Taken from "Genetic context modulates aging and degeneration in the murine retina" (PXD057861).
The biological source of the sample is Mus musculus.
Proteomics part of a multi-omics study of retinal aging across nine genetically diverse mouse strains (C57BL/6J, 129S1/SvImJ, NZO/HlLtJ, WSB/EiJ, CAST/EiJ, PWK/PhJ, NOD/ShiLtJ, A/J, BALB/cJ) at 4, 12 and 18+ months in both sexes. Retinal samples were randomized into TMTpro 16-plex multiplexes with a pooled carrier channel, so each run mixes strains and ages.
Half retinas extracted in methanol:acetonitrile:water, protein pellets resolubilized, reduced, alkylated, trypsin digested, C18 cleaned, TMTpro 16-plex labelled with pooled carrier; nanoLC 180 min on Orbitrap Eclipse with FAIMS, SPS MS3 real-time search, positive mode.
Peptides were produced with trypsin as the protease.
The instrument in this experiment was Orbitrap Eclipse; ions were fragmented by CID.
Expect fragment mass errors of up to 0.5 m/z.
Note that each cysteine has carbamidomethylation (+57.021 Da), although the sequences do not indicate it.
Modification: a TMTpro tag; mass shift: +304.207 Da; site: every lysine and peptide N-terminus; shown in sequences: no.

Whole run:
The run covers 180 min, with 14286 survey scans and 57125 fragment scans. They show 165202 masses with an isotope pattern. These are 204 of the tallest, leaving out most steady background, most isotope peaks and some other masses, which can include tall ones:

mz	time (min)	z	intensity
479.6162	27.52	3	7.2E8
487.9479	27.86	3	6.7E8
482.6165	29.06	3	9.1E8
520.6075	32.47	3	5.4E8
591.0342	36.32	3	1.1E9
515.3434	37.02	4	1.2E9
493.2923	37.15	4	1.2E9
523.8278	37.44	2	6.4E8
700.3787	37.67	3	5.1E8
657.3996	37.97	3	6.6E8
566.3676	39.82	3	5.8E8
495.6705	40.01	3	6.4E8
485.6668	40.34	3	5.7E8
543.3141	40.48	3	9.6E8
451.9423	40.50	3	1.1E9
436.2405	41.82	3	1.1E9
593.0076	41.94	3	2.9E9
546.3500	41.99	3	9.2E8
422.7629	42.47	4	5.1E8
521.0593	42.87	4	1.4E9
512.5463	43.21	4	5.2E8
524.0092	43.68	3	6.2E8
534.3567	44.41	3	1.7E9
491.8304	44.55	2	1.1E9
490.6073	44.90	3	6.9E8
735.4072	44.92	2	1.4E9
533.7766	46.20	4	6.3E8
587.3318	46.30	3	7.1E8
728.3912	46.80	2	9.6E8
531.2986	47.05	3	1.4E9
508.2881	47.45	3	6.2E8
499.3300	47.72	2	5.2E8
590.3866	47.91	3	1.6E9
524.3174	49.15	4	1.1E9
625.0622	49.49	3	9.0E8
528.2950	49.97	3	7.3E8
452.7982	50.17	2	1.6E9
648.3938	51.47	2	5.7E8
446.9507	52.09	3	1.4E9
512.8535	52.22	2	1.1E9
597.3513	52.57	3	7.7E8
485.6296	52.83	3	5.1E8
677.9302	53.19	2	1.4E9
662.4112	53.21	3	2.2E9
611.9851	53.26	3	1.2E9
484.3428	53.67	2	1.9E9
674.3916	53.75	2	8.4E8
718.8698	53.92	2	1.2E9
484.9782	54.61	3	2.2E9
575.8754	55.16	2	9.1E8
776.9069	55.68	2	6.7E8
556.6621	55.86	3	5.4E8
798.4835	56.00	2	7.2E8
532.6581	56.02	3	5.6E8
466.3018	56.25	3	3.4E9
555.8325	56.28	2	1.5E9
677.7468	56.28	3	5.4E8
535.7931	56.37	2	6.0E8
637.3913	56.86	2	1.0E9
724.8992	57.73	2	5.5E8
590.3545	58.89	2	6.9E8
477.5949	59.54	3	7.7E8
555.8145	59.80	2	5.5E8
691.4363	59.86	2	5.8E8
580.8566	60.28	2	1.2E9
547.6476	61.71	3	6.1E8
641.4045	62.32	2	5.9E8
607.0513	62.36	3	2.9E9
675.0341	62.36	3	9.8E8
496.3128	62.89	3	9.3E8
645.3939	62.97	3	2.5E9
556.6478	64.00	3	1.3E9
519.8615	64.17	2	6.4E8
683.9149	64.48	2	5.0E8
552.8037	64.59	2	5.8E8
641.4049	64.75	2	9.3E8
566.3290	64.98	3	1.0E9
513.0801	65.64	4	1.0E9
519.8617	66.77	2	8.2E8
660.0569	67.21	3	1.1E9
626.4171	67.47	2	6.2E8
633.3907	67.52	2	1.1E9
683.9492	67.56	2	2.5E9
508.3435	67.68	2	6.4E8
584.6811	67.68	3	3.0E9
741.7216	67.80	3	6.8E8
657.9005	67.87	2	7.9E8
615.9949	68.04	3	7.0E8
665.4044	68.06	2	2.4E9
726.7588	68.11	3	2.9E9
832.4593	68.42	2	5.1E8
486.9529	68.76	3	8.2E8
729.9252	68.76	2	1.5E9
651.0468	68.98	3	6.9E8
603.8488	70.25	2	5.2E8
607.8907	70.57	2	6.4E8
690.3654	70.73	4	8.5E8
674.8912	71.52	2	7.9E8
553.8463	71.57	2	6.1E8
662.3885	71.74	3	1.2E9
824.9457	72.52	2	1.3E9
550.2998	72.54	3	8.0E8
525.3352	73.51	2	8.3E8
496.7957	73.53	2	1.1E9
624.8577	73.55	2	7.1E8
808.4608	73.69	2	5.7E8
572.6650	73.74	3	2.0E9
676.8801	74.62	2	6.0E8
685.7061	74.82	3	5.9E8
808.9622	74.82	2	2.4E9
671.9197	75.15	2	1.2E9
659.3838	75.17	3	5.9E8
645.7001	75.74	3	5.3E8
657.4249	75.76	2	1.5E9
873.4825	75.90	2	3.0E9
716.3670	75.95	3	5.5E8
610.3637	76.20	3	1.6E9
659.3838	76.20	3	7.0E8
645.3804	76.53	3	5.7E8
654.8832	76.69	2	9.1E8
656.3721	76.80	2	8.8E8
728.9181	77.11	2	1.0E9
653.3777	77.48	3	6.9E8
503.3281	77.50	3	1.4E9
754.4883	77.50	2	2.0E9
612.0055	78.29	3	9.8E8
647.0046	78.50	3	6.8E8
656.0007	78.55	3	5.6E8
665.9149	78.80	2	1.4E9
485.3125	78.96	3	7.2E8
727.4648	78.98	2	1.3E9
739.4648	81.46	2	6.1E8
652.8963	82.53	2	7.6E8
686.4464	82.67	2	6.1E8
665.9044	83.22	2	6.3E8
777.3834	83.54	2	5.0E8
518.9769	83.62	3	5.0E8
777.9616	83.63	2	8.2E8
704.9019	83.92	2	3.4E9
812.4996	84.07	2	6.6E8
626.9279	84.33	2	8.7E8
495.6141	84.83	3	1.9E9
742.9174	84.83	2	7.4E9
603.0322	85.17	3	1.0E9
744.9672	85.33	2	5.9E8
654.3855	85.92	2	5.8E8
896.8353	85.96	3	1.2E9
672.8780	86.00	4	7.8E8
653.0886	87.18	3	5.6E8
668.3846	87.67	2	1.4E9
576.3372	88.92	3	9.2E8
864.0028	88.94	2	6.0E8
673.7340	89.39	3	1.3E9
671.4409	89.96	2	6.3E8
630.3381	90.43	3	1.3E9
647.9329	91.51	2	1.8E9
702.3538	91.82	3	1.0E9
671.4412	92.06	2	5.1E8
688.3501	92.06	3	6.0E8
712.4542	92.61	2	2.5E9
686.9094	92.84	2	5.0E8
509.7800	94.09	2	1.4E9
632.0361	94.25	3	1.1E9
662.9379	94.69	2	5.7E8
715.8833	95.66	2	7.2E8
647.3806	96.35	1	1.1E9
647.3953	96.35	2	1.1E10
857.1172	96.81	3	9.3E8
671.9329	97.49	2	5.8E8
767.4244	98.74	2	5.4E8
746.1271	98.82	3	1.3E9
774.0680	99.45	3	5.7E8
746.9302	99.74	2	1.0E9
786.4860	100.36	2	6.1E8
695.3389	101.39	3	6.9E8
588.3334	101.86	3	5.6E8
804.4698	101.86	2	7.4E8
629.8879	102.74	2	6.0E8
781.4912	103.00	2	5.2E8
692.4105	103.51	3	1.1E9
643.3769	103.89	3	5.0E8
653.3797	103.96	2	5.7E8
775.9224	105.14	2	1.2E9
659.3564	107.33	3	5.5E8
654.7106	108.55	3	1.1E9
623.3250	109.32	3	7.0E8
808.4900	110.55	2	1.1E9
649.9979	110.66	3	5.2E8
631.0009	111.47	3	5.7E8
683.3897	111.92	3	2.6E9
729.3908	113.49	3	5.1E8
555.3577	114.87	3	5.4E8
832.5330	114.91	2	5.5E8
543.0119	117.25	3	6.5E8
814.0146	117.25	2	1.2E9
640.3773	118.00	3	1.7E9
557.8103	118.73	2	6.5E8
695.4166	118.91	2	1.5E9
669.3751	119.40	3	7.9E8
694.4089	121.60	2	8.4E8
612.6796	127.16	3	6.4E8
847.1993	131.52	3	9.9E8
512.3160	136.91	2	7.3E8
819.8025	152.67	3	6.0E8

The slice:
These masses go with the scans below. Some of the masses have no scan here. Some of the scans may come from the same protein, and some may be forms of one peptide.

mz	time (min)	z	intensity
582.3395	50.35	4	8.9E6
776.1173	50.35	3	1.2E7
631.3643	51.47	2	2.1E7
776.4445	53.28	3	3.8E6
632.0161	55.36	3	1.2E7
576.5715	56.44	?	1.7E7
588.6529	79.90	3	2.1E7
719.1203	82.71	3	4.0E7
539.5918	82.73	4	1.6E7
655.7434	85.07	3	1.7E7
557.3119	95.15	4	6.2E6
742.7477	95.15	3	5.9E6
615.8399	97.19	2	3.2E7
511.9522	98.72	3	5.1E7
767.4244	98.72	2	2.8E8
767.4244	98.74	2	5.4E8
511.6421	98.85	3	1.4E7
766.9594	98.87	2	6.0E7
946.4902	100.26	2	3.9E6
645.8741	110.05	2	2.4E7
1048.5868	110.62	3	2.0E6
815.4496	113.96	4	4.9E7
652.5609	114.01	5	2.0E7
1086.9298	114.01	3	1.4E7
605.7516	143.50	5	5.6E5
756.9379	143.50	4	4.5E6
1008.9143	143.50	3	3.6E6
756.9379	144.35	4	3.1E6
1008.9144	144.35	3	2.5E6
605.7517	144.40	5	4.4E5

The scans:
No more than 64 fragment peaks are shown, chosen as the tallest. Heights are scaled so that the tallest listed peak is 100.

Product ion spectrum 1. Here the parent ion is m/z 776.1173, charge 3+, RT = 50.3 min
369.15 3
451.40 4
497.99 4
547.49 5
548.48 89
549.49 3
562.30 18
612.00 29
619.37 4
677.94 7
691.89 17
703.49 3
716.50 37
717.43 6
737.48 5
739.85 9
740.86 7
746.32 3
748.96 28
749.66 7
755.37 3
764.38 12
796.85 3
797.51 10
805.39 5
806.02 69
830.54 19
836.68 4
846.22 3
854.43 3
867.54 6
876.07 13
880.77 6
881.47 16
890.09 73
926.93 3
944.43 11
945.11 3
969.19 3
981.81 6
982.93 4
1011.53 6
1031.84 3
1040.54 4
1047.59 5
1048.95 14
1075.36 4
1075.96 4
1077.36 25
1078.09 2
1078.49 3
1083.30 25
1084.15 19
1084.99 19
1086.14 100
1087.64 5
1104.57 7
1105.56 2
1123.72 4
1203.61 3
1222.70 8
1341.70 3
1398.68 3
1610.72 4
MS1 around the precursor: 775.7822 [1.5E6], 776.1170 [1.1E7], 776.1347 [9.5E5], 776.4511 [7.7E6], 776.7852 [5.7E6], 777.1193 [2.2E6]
Shortlist:
- KVGTEVCNGGPAPK, very high, 99%
Assignments:
* 451.40 = y1 +K
* 548.48 = y2 +P
* 619.37 = y3 +A
* 716.50 = y4 +P
* 830.54 = y6 +GG
* 944.43 = y7 +N
* 1104.57 = y8 +C
* 1203.61 = y9 +V
* 737.48 = b1 +K
* 836.68 = b2 +V
* 497.99 = b4(2+) +GT
* 1123.72 = b5 +E
* 562.30 = b5(2+)
* 1222.70 = b6 +V
* 612.00 = b6(2+)
* 691.89 = b7(2+) +C
* 748.96 = b8(2+) +N
* 1610.72 = b10 +GG
* 806.02 = b10(2+)
* 854.43 = b11(2+) +P
* 890.09 = b12(2+) +A
* 739.85 = b8-H2O(2+)
* 881.47 = b12-NH3(2+) or b12-H2O(2+)
* 549.49 = y2 isotope
* 1105.56 = y8 isotope

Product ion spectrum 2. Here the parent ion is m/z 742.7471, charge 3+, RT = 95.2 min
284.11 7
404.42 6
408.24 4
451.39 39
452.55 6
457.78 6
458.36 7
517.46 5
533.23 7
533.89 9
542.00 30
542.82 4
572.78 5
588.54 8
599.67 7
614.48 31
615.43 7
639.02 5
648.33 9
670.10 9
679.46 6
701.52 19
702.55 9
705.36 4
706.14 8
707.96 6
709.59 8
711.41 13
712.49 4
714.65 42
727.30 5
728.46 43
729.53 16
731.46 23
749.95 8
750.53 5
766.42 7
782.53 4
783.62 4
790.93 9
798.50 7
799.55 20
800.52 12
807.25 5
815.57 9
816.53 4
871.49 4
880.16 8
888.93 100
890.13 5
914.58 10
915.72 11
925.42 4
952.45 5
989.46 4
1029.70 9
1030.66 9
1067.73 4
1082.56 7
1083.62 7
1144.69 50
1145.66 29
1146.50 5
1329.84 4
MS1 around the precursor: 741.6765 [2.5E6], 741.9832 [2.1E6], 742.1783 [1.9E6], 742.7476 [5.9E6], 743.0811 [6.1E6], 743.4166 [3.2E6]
Shortlist:
- VIAINVDDPDAANYK, very high, 99%
Assignments:
* 451.39 = y1 +K
* 614.48 = y2 +Y
* 728.46 = y3 +N
* 799.55 = y4 +A
* 1082.56 = y7 +PDA
* 542.00 = y7(2+)
* 404.42 = b1 +V
* 517.46 = b2 +I
* 588.54 = b3 +A
* 701.52 = b4 +I
* 815.57 = b5 +N
* 914.58 = b6 +V
* 1029.70 = b7 +D
* 1144.69 = b8 +D
* 714.65 = b11(2+) +PDA
* 749.95 = b12(2+) +A
* 888.93 = b14(2+) +NY
* 711.41 = y3-NH3
* 782.53 = y4-NH3
* 670.10 = b10-H2O(2+)
* 452.55 = y1 isotope
* 615.43 = y2 isotope
* 702.55 = b4 isotope
* 712.49 = y3-NH3 isotope
* 729.53 = y3 isotope
* 800.52 = y4 isotope
* 816.53 = b5 isotope
* 1145.66 = b8 isotope

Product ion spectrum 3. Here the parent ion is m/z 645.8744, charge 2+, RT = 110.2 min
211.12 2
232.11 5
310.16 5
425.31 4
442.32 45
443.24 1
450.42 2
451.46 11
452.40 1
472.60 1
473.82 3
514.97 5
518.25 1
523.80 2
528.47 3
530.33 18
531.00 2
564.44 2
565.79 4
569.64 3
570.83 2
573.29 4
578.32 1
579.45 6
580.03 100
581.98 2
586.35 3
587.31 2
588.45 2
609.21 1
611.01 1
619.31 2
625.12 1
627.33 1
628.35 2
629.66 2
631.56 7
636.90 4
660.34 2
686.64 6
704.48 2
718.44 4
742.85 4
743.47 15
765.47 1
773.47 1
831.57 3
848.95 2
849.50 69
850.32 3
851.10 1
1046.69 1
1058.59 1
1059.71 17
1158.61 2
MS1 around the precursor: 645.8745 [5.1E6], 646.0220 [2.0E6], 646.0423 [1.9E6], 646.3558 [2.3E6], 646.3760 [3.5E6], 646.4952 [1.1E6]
Shortlist:
- NVLSMPIVN, very high, 99%
Assignments:
* 232.11 = y2 +VN
* 442.32 = y4 +PI
* 573.29 = y5 +M
* 660.34 = y6 +S
* 631.56 = b3 +NVL
* 718.44 = b4 +S
* 849.50 = b5 +M
* 1059.71 = b7 +PI
* 425.31 = y4-NH3
* 831.57 = b5-H2O
* 636.90 = precursor-H2O(2+)
* 443.24 = y4 isotope
* 850.32 = b5 isotope

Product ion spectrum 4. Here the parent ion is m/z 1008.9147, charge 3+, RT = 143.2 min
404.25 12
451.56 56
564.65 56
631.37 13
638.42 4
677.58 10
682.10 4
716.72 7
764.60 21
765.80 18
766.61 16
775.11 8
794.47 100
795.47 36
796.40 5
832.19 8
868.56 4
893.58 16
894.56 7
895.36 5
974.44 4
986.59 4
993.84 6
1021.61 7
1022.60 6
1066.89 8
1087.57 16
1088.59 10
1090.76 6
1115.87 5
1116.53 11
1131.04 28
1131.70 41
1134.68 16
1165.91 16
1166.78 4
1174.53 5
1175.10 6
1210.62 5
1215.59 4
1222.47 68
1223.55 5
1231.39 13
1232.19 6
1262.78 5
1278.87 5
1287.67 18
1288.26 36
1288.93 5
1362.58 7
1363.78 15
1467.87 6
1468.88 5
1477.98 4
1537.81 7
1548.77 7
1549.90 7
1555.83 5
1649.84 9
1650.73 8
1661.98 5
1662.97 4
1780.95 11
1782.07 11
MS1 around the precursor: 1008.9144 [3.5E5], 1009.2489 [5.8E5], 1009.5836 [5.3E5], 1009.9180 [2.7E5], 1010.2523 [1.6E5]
Shortlist:
- VQVYPPVGAM[Oxidation]SVLTQLQESLLK, very high, 99%
Assignments:
* 451.56 = y1 +K
* 677.58 = y3 +LL
* 764.60 = y4 +S
* 893.58 = y5 +E
* 1021.61 = y6 +Q
* 1134.68 = y7 +L
* 1262.78 = y8 +Q
* 1363.78 = y9 +T
* 832.19 = y12(2+) +SVL
* 404.25 = b1 +V
* 631.37 = b3 +QV
* 794.47 = b4 +Y
* 1087.57 = b7 +PPV
* 1215.59 = b9 +GA
* 1548.77 = b12 +M[Oxidation]SV
* 775.11 = b12(2+)
* 1661.98 = b13 +L
* 1066.89 = b17(2+)
* 1131.04 = b18(2+) +E
* 1174.53 = b19(2+) +S
* 1231.39 = b20(2+) +L
* 1287.67 = b21(2+) +L
* 1165.91 = b19-H2O(2+)
* 1222.47 = b20-H2O(2+)
* 1278.87 = b21-H2O(2+)
* 795.47 = b4 isotope
* 894.56 = y5 isotope
* 1088.59 = b7 isotope
* 1549.90 = b12 isotope

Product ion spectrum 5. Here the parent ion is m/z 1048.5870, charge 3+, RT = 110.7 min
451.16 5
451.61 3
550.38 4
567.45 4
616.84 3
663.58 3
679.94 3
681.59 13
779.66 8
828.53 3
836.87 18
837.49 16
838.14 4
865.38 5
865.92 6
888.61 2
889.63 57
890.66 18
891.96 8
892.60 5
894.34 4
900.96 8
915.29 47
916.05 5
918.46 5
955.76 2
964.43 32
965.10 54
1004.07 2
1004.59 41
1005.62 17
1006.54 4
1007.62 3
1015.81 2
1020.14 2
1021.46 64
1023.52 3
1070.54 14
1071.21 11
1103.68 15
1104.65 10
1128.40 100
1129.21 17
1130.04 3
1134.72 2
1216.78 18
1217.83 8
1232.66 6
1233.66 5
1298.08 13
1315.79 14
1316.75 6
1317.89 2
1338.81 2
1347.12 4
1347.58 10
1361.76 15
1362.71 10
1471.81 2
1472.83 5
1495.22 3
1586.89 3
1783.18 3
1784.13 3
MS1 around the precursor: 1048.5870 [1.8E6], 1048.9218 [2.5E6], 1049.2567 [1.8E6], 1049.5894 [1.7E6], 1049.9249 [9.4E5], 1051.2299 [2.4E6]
Shortlist:
- YVDHVSQVEPVDGVVLVDPELVK, very high, 99%
Assignments:
* 550.38 = y2 +VK
* 663.58 = y3 +L
* 889.63 = y5 +PE
* 1004.59 = y6 +D
* 1103.68 = y7 +V
* 1216.78 = y8 +L
* 1315.79 = y9 +V
* 1471.81 = y11 +GV
* 1586.89 = y12 +D
* 1783.18 = y14 +PV
* 891.96 = y14(2+)
* 918.46 = b5
* 1232.66 = b8 +SQV
* 616.84 = b8(2+)
* 1361.76 = b9 +E
* 681.59 = b9(2+)
* 779.66 = b11(2+) +PV
* 836.87 = b12(2+) +D
* 865.38 = b13(2+) +G
* 915.29 = b14(2+) +V
* 964.43 = b15(2+) +V
* 1021.46 = b16(2+) +L
* 1128.40 = b18(2+) +VD
* 1298.08 = b21(2+) +PEL
* 1347.58 = b22(2+) +V
* 1070.54 = b17(2+) or y17(2+)
* 890.66 = y5 isotope
* 1104.65 = y7 isotope
* 1217.83 = y8 isotope
* 1233.66 = b8 isotope
* 1316.75 = y9 isotope
* 1362.71 = b9 isotope
* 1784.13 = y14 isotope

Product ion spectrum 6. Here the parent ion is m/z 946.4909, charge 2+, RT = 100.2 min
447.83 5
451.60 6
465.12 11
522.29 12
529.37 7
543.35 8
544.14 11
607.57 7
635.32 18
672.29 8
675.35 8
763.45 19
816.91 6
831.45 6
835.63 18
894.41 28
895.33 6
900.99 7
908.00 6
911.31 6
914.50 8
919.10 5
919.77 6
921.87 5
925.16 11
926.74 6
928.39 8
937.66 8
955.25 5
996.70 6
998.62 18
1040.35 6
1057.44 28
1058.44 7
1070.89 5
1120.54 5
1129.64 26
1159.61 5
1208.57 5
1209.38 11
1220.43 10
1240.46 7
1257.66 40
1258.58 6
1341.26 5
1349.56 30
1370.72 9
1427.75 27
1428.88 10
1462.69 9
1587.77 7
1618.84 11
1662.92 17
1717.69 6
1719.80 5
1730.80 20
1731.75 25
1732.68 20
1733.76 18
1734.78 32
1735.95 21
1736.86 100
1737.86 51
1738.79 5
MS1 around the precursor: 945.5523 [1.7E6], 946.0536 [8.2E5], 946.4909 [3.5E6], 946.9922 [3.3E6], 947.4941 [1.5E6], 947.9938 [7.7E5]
Shortlist:
- CGIQMYYELGVVR, very high, 99%
Assignments:
* 543.35 = y5
* 672.29 = y6 +E
* 835.63 = y7 +Y
* 998.62 = y8 +Y
* 1129.64 = y9 +M
* 1257.66 = y10 +Q
* 1370.72 = y11 +I
* 1427.75 = y12 +G
* 465.12 = b1 +C
* 522.29 = b2 +G
* 635.32 = b3 +I
* 763.45 = b4 +Q
* 894.41 = b5 +M
* 1057.44 = b6 +Y
* 1220.43 = b7 +Y
* 1349.56 = b8 +E
* 1462.69 = b9 +L
* 1618.84 = b11 +GV
* 1717.69 = b12 +V
* 607.57 = a3
* 937.66 = precursor-H2O(2+)
* 895.33 = b5 isotope
* 1058.44 = b6 isotope
* 1258.58 = y10 isotope
* 1428.88 = y12 isotope

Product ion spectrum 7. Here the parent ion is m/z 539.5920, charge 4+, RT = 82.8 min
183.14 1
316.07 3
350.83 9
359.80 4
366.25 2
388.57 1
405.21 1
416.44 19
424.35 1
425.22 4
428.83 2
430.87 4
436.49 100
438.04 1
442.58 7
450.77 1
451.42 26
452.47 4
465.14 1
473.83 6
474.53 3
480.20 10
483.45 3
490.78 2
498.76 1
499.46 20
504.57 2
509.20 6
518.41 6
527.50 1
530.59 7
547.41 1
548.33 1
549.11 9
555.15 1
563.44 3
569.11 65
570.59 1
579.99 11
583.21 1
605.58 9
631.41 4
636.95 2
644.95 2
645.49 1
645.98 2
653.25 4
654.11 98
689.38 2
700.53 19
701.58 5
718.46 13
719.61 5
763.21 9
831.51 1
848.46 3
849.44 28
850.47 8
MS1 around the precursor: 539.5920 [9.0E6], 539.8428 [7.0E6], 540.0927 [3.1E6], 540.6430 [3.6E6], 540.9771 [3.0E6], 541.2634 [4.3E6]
Compared with scan 3, the neutral mass is about 864.60 Da heavier. Recurring here: scan 3's b3, b4 and b5.
Shortlist:
- NVLSMPIVNKK, very high, 99%
Assignments:
* 451.42 = y1 +K
* 442.58 = y2(2+) +K
* 499.46 = y3(2+) +N
* 549.11 = y4(2+) +V
* 605.58 = y5(2+) +I
* 654.11 = y6(2+) +P
* 436.49 = y6(3+)
* 480.20 = y7(3+) +M
* 763.21 = y8(2+) +S
* 518.41 = b2 +NV
* 631.41 = b3 +L
* 718.46 = b4 +S
* 849.44 = b5 +M
* 473.83 = b6(2+) +P
* 530.59 = b7(2+) +I
* 700.53 = b4-H2O
* 416.44 = b5-H2O(2+)
* 579.99 = b8(2+) or y10(3+)
* 452.47 = y1 isotope
* 701.58 = b4-H2O isotope
* 850.47 = b5 isotope

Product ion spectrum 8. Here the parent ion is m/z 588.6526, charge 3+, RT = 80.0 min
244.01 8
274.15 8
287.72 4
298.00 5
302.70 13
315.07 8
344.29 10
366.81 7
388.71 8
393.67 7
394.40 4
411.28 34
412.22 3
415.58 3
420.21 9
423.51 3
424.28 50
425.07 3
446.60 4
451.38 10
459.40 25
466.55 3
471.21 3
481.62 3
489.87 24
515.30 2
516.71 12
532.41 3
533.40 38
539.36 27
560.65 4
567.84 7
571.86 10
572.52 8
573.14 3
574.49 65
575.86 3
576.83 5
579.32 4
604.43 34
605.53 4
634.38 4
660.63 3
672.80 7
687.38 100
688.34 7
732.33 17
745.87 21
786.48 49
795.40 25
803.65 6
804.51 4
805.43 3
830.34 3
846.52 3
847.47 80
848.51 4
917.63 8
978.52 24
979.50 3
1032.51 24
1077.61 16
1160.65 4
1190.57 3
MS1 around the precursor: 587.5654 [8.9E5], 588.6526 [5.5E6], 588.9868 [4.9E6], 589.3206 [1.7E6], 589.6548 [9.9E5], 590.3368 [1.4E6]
Shortlist:
- DIAQDMVLYHVR, very high, 99%
Assignments:
* 274.15 = y2 +VR
* 411.28 = y3 +H
* 574.49 = y4 +Y
* 287.72 = y4(2+)
* 687.38 = y5 +L
* 344.29 = y5(2+)
* 786.48 = y6 +V
* 393.67 = y6(2+)
* 917.63 = y7 +M
* 459.40 = y7(2+)
* 1032.51 = y8 +D
* 516.71 = y8(2+)
* 1160.65 = y9 +Q
* 672.80 = y11(2+) +IA
* 420.21 = b1 +D
* 533.40 = b2 +I
* 604.43 = b3 +A
* 302.70 = b3(2+)
* 732.33 = b4 +Q
* 847.47 = b5 +D
* 424.28 = b5(2+)
* 978.52 = b6 +M
* 489.87 = b6(2+)
* 1077.61 = b7 +V
* 539.36 = b7(2+)
* 1190.57 = b8 +L
* 745.87 = b10(2+) +YH
* 795.40 = b11(2+) +V
* 571.86 = y9-H2O(2+)
* 515.30 = b2-H2O
* 412.22 = y3 isotope
* 605.53 = b3 isotope
* 688.34 = y5 isotope
* 848.51 = b5 isotope
* 979.50 = b6 isotope

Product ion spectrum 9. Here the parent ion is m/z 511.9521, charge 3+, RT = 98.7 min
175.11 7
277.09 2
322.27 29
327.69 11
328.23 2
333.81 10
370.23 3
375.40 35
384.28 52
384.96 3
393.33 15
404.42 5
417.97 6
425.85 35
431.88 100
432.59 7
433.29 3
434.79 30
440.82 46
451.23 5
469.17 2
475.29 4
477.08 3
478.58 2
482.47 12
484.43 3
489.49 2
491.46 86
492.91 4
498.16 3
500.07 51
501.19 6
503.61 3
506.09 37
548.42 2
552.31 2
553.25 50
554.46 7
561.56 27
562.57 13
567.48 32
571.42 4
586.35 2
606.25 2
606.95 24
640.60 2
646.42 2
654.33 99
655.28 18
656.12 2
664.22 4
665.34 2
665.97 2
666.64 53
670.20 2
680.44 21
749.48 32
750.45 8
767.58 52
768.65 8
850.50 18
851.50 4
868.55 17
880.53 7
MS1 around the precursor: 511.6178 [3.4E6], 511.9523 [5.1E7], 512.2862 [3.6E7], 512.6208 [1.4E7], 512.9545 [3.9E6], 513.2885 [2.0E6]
Shortlist:
- VYVTLTCAFR, very high, 99%
Assignments:
* 322.27 = y2 +FR
* 393.33 = y3 +A
* 553.25 = y4 +C
* 654.33 = y5 +T
* 327.69 = y5(2+)
* 384.28 = y6(2+) +L
* 868.55 = y7 +T
* 434.79 = y7(2+)
* 484.43 = y8(2+) +V
* 404.42 = b1 +V
* 567.48 = b2 +Y
* 666.64 = b3 +V
* 333.81 = b3(2+)
* 440.82 = b5(2+) +TL
* 491.46 = b6(2+) +T
* 571.42 = b7(2+) +C
* 606.95 = b8(2+) +A
* 680.44 = b9(2+) +F
* 850.50 = y7-H2O
* 431.88 = b5-H2O(2+)
* 482.47 = b6-H2O(2+)
* 375.40 = y3-H2O or y6-H2O(2+)
* 767.58 = b4 or y6
* 506.09 = precursor-H2O(3+)
* 655.28 = y5 isotope

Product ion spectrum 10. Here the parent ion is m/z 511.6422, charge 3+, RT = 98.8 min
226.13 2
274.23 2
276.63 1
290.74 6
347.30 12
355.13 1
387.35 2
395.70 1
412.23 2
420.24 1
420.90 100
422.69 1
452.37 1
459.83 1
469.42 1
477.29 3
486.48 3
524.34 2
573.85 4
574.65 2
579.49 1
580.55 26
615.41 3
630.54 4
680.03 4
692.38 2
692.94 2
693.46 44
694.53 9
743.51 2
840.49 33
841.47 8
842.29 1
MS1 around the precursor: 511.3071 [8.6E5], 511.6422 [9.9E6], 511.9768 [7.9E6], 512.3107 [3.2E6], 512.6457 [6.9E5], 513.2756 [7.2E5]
Shortlist:
- FQIPQEVLVR, very high, 99%
Assignments:
* 274.23 = y2 +VR
* 387.35 = y3 +L
* 486.48 = y4 +V
* 615.41 = y5 +E
* 743.51 = y6 +Q
* 840.49 = y7 +P
* 420.90 = y7(2+)
* 477.29 = y8(2+) +I
* 452.37 = b1 +F
* 580.55 = b2 +Q
* 290.74 = b2(2+)
* 693.46 = b3 +I
* 347.30 = b3(2+)
* 524.34 = b6(2+) +PQE
* 573.85 = b7(2+) +V
* 630.54 = b8(2+) +L
* 680.03 = b9(2+) +V
* 694.53 = b3 isotope
* 841.47 = y7 isotope

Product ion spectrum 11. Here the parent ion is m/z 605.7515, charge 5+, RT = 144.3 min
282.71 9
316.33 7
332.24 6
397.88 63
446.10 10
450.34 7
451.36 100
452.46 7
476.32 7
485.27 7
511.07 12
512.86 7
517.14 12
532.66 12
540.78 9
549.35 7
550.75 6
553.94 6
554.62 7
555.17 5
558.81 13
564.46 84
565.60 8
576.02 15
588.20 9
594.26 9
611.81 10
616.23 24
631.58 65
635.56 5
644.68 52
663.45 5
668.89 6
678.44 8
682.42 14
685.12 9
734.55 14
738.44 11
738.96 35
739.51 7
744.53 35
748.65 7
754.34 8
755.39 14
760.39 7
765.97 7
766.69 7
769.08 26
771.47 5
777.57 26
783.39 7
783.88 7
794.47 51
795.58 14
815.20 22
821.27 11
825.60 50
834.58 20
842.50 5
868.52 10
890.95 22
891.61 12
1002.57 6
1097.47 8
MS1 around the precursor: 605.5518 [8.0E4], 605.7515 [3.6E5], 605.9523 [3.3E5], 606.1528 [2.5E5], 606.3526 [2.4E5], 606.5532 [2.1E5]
Same neutral mass as scan 4, in a different charge state. The peaks in common include that scan's b3, b4 and y1.
Shortlist:
- VQVYPPVGAM[Oxidation]SVLTQLQESLLK, high, 90%
Assignments:
* 451.36 = y1 +K
* 564.46 = y2 +L
* 282.71 = y2(2+)
* 738.96 = y10(2+)
* 631.58 = b3 +VQV
* 794.47 = b4 +Y
* 397.88 = b4(2+)
* 891.61 = b5 +P
* 1002.57 = b16(2+)
* 777.57 = b4-NH3
* 765.97 = b12-H2O(2+)
* 452.46 = y1 isotope
* 565.60 = y2 isotope
* 795.58 = b4 isotope

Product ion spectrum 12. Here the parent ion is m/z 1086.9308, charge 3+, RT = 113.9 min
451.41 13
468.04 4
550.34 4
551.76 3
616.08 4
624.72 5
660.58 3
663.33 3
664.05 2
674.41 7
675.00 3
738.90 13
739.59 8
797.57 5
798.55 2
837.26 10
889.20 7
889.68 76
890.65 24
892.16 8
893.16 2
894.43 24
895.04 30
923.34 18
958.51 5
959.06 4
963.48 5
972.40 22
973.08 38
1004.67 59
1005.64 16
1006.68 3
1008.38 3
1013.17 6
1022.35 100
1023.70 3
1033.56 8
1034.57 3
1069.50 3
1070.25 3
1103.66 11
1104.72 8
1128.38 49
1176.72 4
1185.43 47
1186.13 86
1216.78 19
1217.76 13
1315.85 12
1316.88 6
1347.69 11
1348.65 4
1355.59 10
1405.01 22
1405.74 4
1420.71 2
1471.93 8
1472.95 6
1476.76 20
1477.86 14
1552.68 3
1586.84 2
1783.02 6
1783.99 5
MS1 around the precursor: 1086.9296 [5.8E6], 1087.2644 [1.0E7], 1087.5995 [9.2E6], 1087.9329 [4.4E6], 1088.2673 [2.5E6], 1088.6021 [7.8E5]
Relative to scan 5, the neutral mass is about 115.03 Da heavier. Recurring here: scan 5's y6, y7, y8, y9, y11, y12, y14 and y14(2+). Moved by the same mass, divided by the ion's charge: that scan's b5 to 1033.56 (b6 here), b8 to 1347.69 (b9 here), b8(2+) to 674.41 (b9(2+) here), b9 to 1476.76 (b10 here), b9(2+) to 738.90 (b10(2+) here).
Shortlist:
- DYVDHVSQVEPVDGVVLVDPELVK, very high, 99%
Assignments:
* 451.41 = y1 +K
* 550.34 = y2 +V
* 889.68 = y5 +PEL
* 1004.67 = y6 +D
* 1103.66 = y7 +V
* 1216.78 = y8 +L
* 1315.85 = y9 +V
* 1471.93 = y11 +GV
* 1586.84 = y12 +D
* 1783.02 = y14 +PV
* 892.16 = y14(2+)
* 797.57 = b4
* 1033.56 = b6 +HV
* 1347.69 = b9 +SQV
* 674.41 = b9(2+)
* 1476.76 = b10 +E
* 738.90 = b10(2+)
* 837.26 = b12(2+) +PV
* 894.43 = b13(2+) +D
* 923.34 = b14(2+) +G
* 972.40 = b15(2+) +V
* 1022.35 = b16(2+) +V
* 1128.38 = b18(2+) +LV
* 1185.43 = b19(2+) +D
* 1355.59 = b22(2+) +PEL
* 1405.01 = b23(2+) +V
* 963.48 = b15-H2O(2+)
* 1013.17 = b16-H2O(2+)
* 1176.72 = b19-H2O(2+)
* 798.55 = b4 isotope
* 890.65 = y5 isotope
* 1005.64 = y6 isotope
* 1034.57 = b6 isotope
* 1217.76 = y8 isotope
* 1316.88 = y9 isotope
* 1348.65 = b9 isotope
* 1472.95 = y11 isotope
* 1477.86 = b10 isotope
* 1783.99 = y14 isotope

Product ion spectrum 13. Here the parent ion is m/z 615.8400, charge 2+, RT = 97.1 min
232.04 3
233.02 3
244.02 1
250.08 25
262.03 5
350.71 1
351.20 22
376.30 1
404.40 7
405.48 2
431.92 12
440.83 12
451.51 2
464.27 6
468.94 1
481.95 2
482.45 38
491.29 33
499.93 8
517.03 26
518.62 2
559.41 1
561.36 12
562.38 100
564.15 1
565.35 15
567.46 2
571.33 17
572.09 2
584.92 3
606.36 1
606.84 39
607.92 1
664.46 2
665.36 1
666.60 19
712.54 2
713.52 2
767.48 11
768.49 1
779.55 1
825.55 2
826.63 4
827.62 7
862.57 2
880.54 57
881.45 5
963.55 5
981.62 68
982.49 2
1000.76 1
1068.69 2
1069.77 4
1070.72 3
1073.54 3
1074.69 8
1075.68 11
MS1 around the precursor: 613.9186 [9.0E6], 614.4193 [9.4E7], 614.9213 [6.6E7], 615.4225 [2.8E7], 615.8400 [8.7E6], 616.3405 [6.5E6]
Compared with scan 9, the neutral mass is about 303.17 Da lighter. Recurring here: that scan's b1, b2 and b3. Moved by the same mass: that scan's y4 to 250.08 (y2 here), y5 to 351.20 (y3 here), y7 to 565.35 (y5 here).
Shortlist:
- VYVTLTCA, very high, 99%
Assignments:
* 250.08 = y2 +CA
* 351.20 = y3 +T
* 464.27 = y4 +L
* 565.35 = y5 +T
* 404.40 = b1 +V
* 567.46 = b2 +Y
* 666.60 = b3 +V
* 767.48 = b4 +T
* 880.54 = b5 +L
* 981.62 = b6 +T
* 232.04 = y2-H2O
* 862.57 = b5-H2O
* 963.55 = b6-H2O
* 606.84 = precursor-H2O(2+)
* 405.48 = b1 isotope
* 768.49 = b4 isotope
* 881.45 = b5 isotope
* 982.49 = b6 isotope

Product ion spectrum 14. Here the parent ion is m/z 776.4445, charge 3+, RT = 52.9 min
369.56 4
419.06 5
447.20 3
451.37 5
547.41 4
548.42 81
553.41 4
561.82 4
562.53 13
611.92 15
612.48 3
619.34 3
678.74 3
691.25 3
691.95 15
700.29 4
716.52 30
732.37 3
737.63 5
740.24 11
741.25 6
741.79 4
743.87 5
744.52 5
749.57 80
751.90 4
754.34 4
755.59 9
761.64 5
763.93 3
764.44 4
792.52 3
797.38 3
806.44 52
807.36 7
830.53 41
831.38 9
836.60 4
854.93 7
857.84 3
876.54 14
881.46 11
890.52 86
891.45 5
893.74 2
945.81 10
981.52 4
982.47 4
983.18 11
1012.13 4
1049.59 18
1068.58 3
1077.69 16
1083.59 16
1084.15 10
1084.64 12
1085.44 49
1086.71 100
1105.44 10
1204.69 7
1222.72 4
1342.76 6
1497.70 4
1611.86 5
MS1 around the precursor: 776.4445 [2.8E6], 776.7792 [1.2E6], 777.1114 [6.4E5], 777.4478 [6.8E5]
Compared with scan 1, the neutral mass is about 0.98 Da heavier. The peaks in common include that scan's b7(2+), b10(2+), b12(2+), y1, y2, y3, y4 and y6.
Shortlist:
- KVGTEVCN[Deamidated]GGPAPK, very high, 99%
Assignments:
* 451.37 = y1 +K
* 548.42 = y2 +P
* 619.34 = y3 +A
* 716.52 = y4 +P
* 830.53 = y6 +GG
* 553.41 = y8(2+) +CN[Deamidated]
* 1204.69 = y9 +V
* 737.63 = b1 +K
* 836.60 = b2 +V
* 419.06 = b2(2+)
* 893.74 = b3 +G
* 562.53 = b5(2+) +TE
* 1222.72 = b6 +V
* 611.92 = b6(2+)
* 691.95 = b7(2+) +C
* 749.57 = b8(2+) +N[Deamidated]
* 1611.86 = b10 +GG
* 806.44 = b10(2+)
* 854.93 = b11(2+) +P
* 890.52 = b12(2+) +A
* 755.59 = y5-H2O
* 876.54 = b3-NH3
* 881.46 = b12-H2O(2+)
* 831.38 = y6 isotope

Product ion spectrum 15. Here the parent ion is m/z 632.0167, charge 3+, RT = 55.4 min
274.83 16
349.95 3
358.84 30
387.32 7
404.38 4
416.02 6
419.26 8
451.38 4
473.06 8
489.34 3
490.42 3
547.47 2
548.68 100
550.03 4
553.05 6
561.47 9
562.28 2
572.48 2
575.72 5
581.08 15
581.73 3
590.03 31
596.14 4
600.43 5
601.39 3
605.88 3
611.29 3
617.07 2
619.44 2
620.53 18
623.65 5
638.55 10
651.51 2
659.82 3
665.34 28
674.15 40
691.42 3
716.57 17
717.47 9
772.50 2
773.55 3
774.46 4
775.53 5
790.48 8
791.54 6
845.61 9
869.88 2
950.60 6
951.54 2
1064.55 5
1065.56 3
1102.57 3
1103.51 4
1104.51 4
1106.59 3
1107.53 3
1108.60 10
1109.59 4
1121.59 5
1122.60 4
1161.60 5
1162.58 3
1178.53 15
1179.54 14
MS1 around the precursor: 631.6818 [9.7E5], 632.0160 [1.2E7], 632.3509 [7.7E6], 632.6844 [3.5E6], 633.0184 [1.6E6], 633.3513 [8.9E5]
Against scan 1, the neutral mass is about 432.30 Da lighter. The peaks in common include that scan's y1, y2, y3 and y4. Shifted by that mass, divided by the ion's charge: scan 1's b2 to 404.38 (b1 here), b5 to 691.42 (b4 here), b6 to 790.48 (b5 here), b10 to 1178.53 (b9 here), b10(2+) to 590.03 (b9(2+) here).
Shortlist:
- VGTEVCNGGPAPK, very high, 99%
Assignments:
* 451.38 = y1 +K
* 548.68 = y2 +P
* 274.83 = y2(2+)
* 619.44 = y3 +A
* 716.57 = y4 +P
* 358.84 = y4(2+)
* 773.55 = y5 +G
* 416.02 = y6(2+) +G
* 473.06 = y7(2+) +N
* 404.38 = b1 +V
* 691.42 = b4 +GTE
* 790.48 = b5 +V
* 950.60 = b6 +C
* 1064.55 = b7 +N
* 1121.59 = b8 +G
* 561.47 = b8(2+)
* 1178.53 = b9 +G
* 590.03 = b9(2+)
* 638.55 = b10(2+) +P
* 674.15 = b11(2+) +A
* 772.50 = b5-H2O
* 581.08 = b9-H2O(2+)
* 951.54 = b6 isotope
* 1065.56 = b7 isotope
* 1122.60 = b8 isotope
* 1179.54 = b9 isotope

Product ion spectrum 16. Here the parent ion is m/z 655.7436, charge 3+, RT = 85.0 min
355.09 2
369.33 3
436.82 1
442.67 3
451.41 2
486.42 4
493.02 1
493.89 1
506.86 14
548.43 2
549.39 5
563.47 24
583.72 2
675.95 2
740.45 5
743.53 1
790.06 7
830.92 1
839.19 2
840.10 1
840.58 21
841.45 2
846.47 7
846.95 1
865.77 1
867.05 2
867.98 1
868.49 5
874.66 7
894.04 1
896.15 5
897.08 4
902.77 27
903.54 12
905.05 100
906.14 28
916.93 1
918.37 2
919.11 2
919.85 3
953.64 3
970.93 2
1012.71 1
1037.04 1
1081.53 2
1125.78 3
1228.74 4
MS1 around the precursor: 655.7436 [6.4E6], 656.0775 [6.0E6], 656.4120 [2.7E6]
Compared with scan 10, the neutral mass is about 432.30 Da heavier. Recurring here: that scan's y4, y6 and y7. Moved by the same mass, divided by the ion's charge: that scan's b2 to 1012.71 (b3 here), b2(2+) to 506.86 (b3(2+) here), b3 to 1125.78 (b4 here), b3(2+) to 563.47 (b4(2+) here), b6(2+) to 740.45 (b7(2+) here).
Shortlist:
- KFQIPQEVLVR, very high, 99%
Assignments:
* 486.42 = y4
* 743.53 = y6 +QE
* 840.58 = y7 +P
* 953.64 = y8 +I
* 1228.74 = y10 +FQ
* 1012.71 = b3 +KFQ
* 506.86 = b3(2+)
* 1125.78 = b4 +I
* 563.47 = b4(2+)
* 740.45 = b7(2+) +PQE
* 790.06 = b8(2+) +V
* 846.47 = b9(2+) +L
* 896.15 = b10(2+) +V
* 841.45 = y7 isotope

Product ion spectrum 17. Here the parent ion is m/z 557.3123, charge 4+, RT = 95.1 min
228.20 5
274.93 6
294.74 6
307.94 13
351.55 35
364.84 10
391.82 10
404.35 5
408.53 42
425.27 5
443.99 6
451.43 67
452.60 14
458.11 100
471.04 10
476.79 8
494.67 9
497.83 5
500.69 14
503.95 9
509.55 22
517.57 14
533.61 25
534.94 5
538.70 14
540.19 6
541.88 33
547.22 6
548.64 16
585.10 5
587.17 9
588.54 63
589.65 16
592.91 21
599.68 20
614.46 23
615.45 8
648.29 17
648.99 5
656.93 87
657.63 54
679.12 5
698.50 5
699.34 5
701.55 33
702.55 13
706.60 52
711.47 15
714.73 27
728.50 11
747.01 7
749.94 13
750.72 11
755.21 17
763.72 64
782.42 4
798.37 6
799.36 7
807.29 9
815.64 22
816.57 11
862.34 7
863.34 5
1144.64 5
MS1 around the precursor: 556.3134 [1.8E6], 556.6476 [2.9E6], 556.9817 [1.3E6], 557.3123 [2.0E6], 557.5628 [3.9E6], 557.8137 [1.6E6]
The same neutral mass as scan 2, at another charge and at about the same time. Recurring here: scan 2's b5, b8, b11(2+), b12(2+), y1, y2, y3 and y7(2+).
Shortlist:
- VIAINVDDPDAANYK, very high, 99%
Assignments:
* 451.43 = y1 +K
* 614.46 = y2 +Y
* 307.94 = y2(2+)
* 728.50 = y3 +N
* 364.84 = y3(2+)
* 541.88 = y7(2+)
* 599.68 = y8(2+) +D
* 656.93 = y9(2+) +D
* 706.60 = y10(2+) +V
* 763.72 = y11(2+) +N
* 404.35 = b1 +V
* 517.57 = b2 +I
* 588.54 = b3 +A
* 701.55 = b4 +I
* 351.55 = b4(2+)
* 815.64 = b5 +N
* 408.53 = b5(2+)
* 458.11 = b6(2+) +V
* 1144.64 = b8 +DD
* 679.12 = b10(2+) +PD
* 714.73 = b11(2+) +A
* 749.94 = b12(2+) +A
* 807.29 = b13(2+) +N
* 711.47 = y3-NH3
* 452.60 = y1 isotope
* 589.65 = b3 isotope
* 615.45 = y2 isotope
* 702.55 = b4 isotope
* 816.57 = b5 isotope

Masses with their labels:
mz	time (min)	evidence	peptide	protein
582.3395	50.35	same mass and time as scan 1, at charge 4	KVGTEVCNGGPAPK	Pde6b
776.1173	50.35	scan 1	KVGTEVCNGGPAPK	Pde6b
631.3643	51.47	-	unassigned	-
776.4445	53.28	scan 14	KVGTEVCN[Deamidated]GGPAPK	Pde6b
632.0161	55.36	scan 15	VGTEVCNGGPAPK	Pde6b
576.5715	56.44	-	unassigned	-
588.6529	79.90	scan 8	DIAQDMVLYHVR	Pde6b
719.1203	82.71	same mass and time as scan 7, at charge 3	NVLSMPIVNKK	Pde6b (or a close relative)
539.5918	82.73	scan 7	NVLSMPIVNKK	Pde6b (or a close relative)
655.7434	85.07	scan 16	KFQIPQEVLVR	Pde6b
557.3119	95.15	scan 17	VIAINVDDPDAANYK	Ppa1
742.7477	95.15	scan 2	VIAINVDDPDAANYK	Ppa1
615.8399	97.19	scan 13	VYVTLTCA	Sag (or a close relative)
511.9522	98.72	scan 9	VYVTLTCAFR	Sag (or a close relative)
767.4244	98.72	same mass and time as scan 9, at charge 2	VYVTLTCAFR	Sag (or a close relative)
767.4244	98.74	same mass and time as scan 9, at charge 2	VYVTLTCAFR	Sag (or a close relative)
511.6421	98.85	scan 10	FQIPQEVLVR	Pde6b
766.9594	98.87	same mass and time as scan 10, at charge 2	FQIPQEVLVR	Pde6b
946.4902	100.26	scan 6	CGIQMYYELGVVR	Pde6b
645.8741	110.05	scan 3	NVLSMPIVN	Pde6b (or a close relative)
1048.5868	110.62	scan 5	YVDHVSQVEPVDGVVLVDPELVK	Sag
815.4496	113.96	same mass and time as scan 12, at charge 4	DYVDHVSQVEPVDGVVLVDPELVK	Sag
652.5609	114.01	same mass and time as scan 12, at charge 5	DYVDHVSQVEPVDGVVLVDPELVK	Sag
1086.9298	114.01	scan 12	DYVDHVSQVEPVDGVVLVDPELVK	Sag
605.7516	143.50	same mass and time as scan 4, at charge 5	VQVYPPVGAM[Oxidation]SVLTQLQESLLK	Sag
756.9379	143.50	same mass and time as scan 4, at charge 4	VQVYPPVGAM[Oxidation]SVLTQLQESLLK	Sag
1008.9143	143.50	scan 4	VQVYPPVGAM[Oxidation]SVLTQLQESLLK	Sag
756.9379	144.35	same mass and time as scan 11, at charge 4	VQVYPPVGAM[Oxidation]SVLTQLQESLLK	Sag
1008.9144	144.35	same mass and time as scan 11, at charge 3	VQVYPPVGAM[Oxidation]SVLTQLQESLLK	Sag
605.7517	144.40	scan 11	VQVYPPVGAM[Oxidation]SVLTQLQESLLK	Sag

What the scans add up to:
- Scans 1, 3, 6, 7, 8, 10, 14, 15 and 16: 8 peptides of Rod cGMP-specific 3',5'-cyclic phosphodiesterase subunit beta (Pde6b, P23440). These scans cover residues 382-392, 446-457, 519-542 and 836-849 of its 856 residues. 2 of the peptides could also come from a close relative.
- Scans 4, 5, 9, 11, 12 and 13: 5 peptides of S-arrestin (Sag, P20443). These scans cover residues 31-54, 58-67 and 89-110 of its 403 residues. 2 of the peptides could also come from a close relative.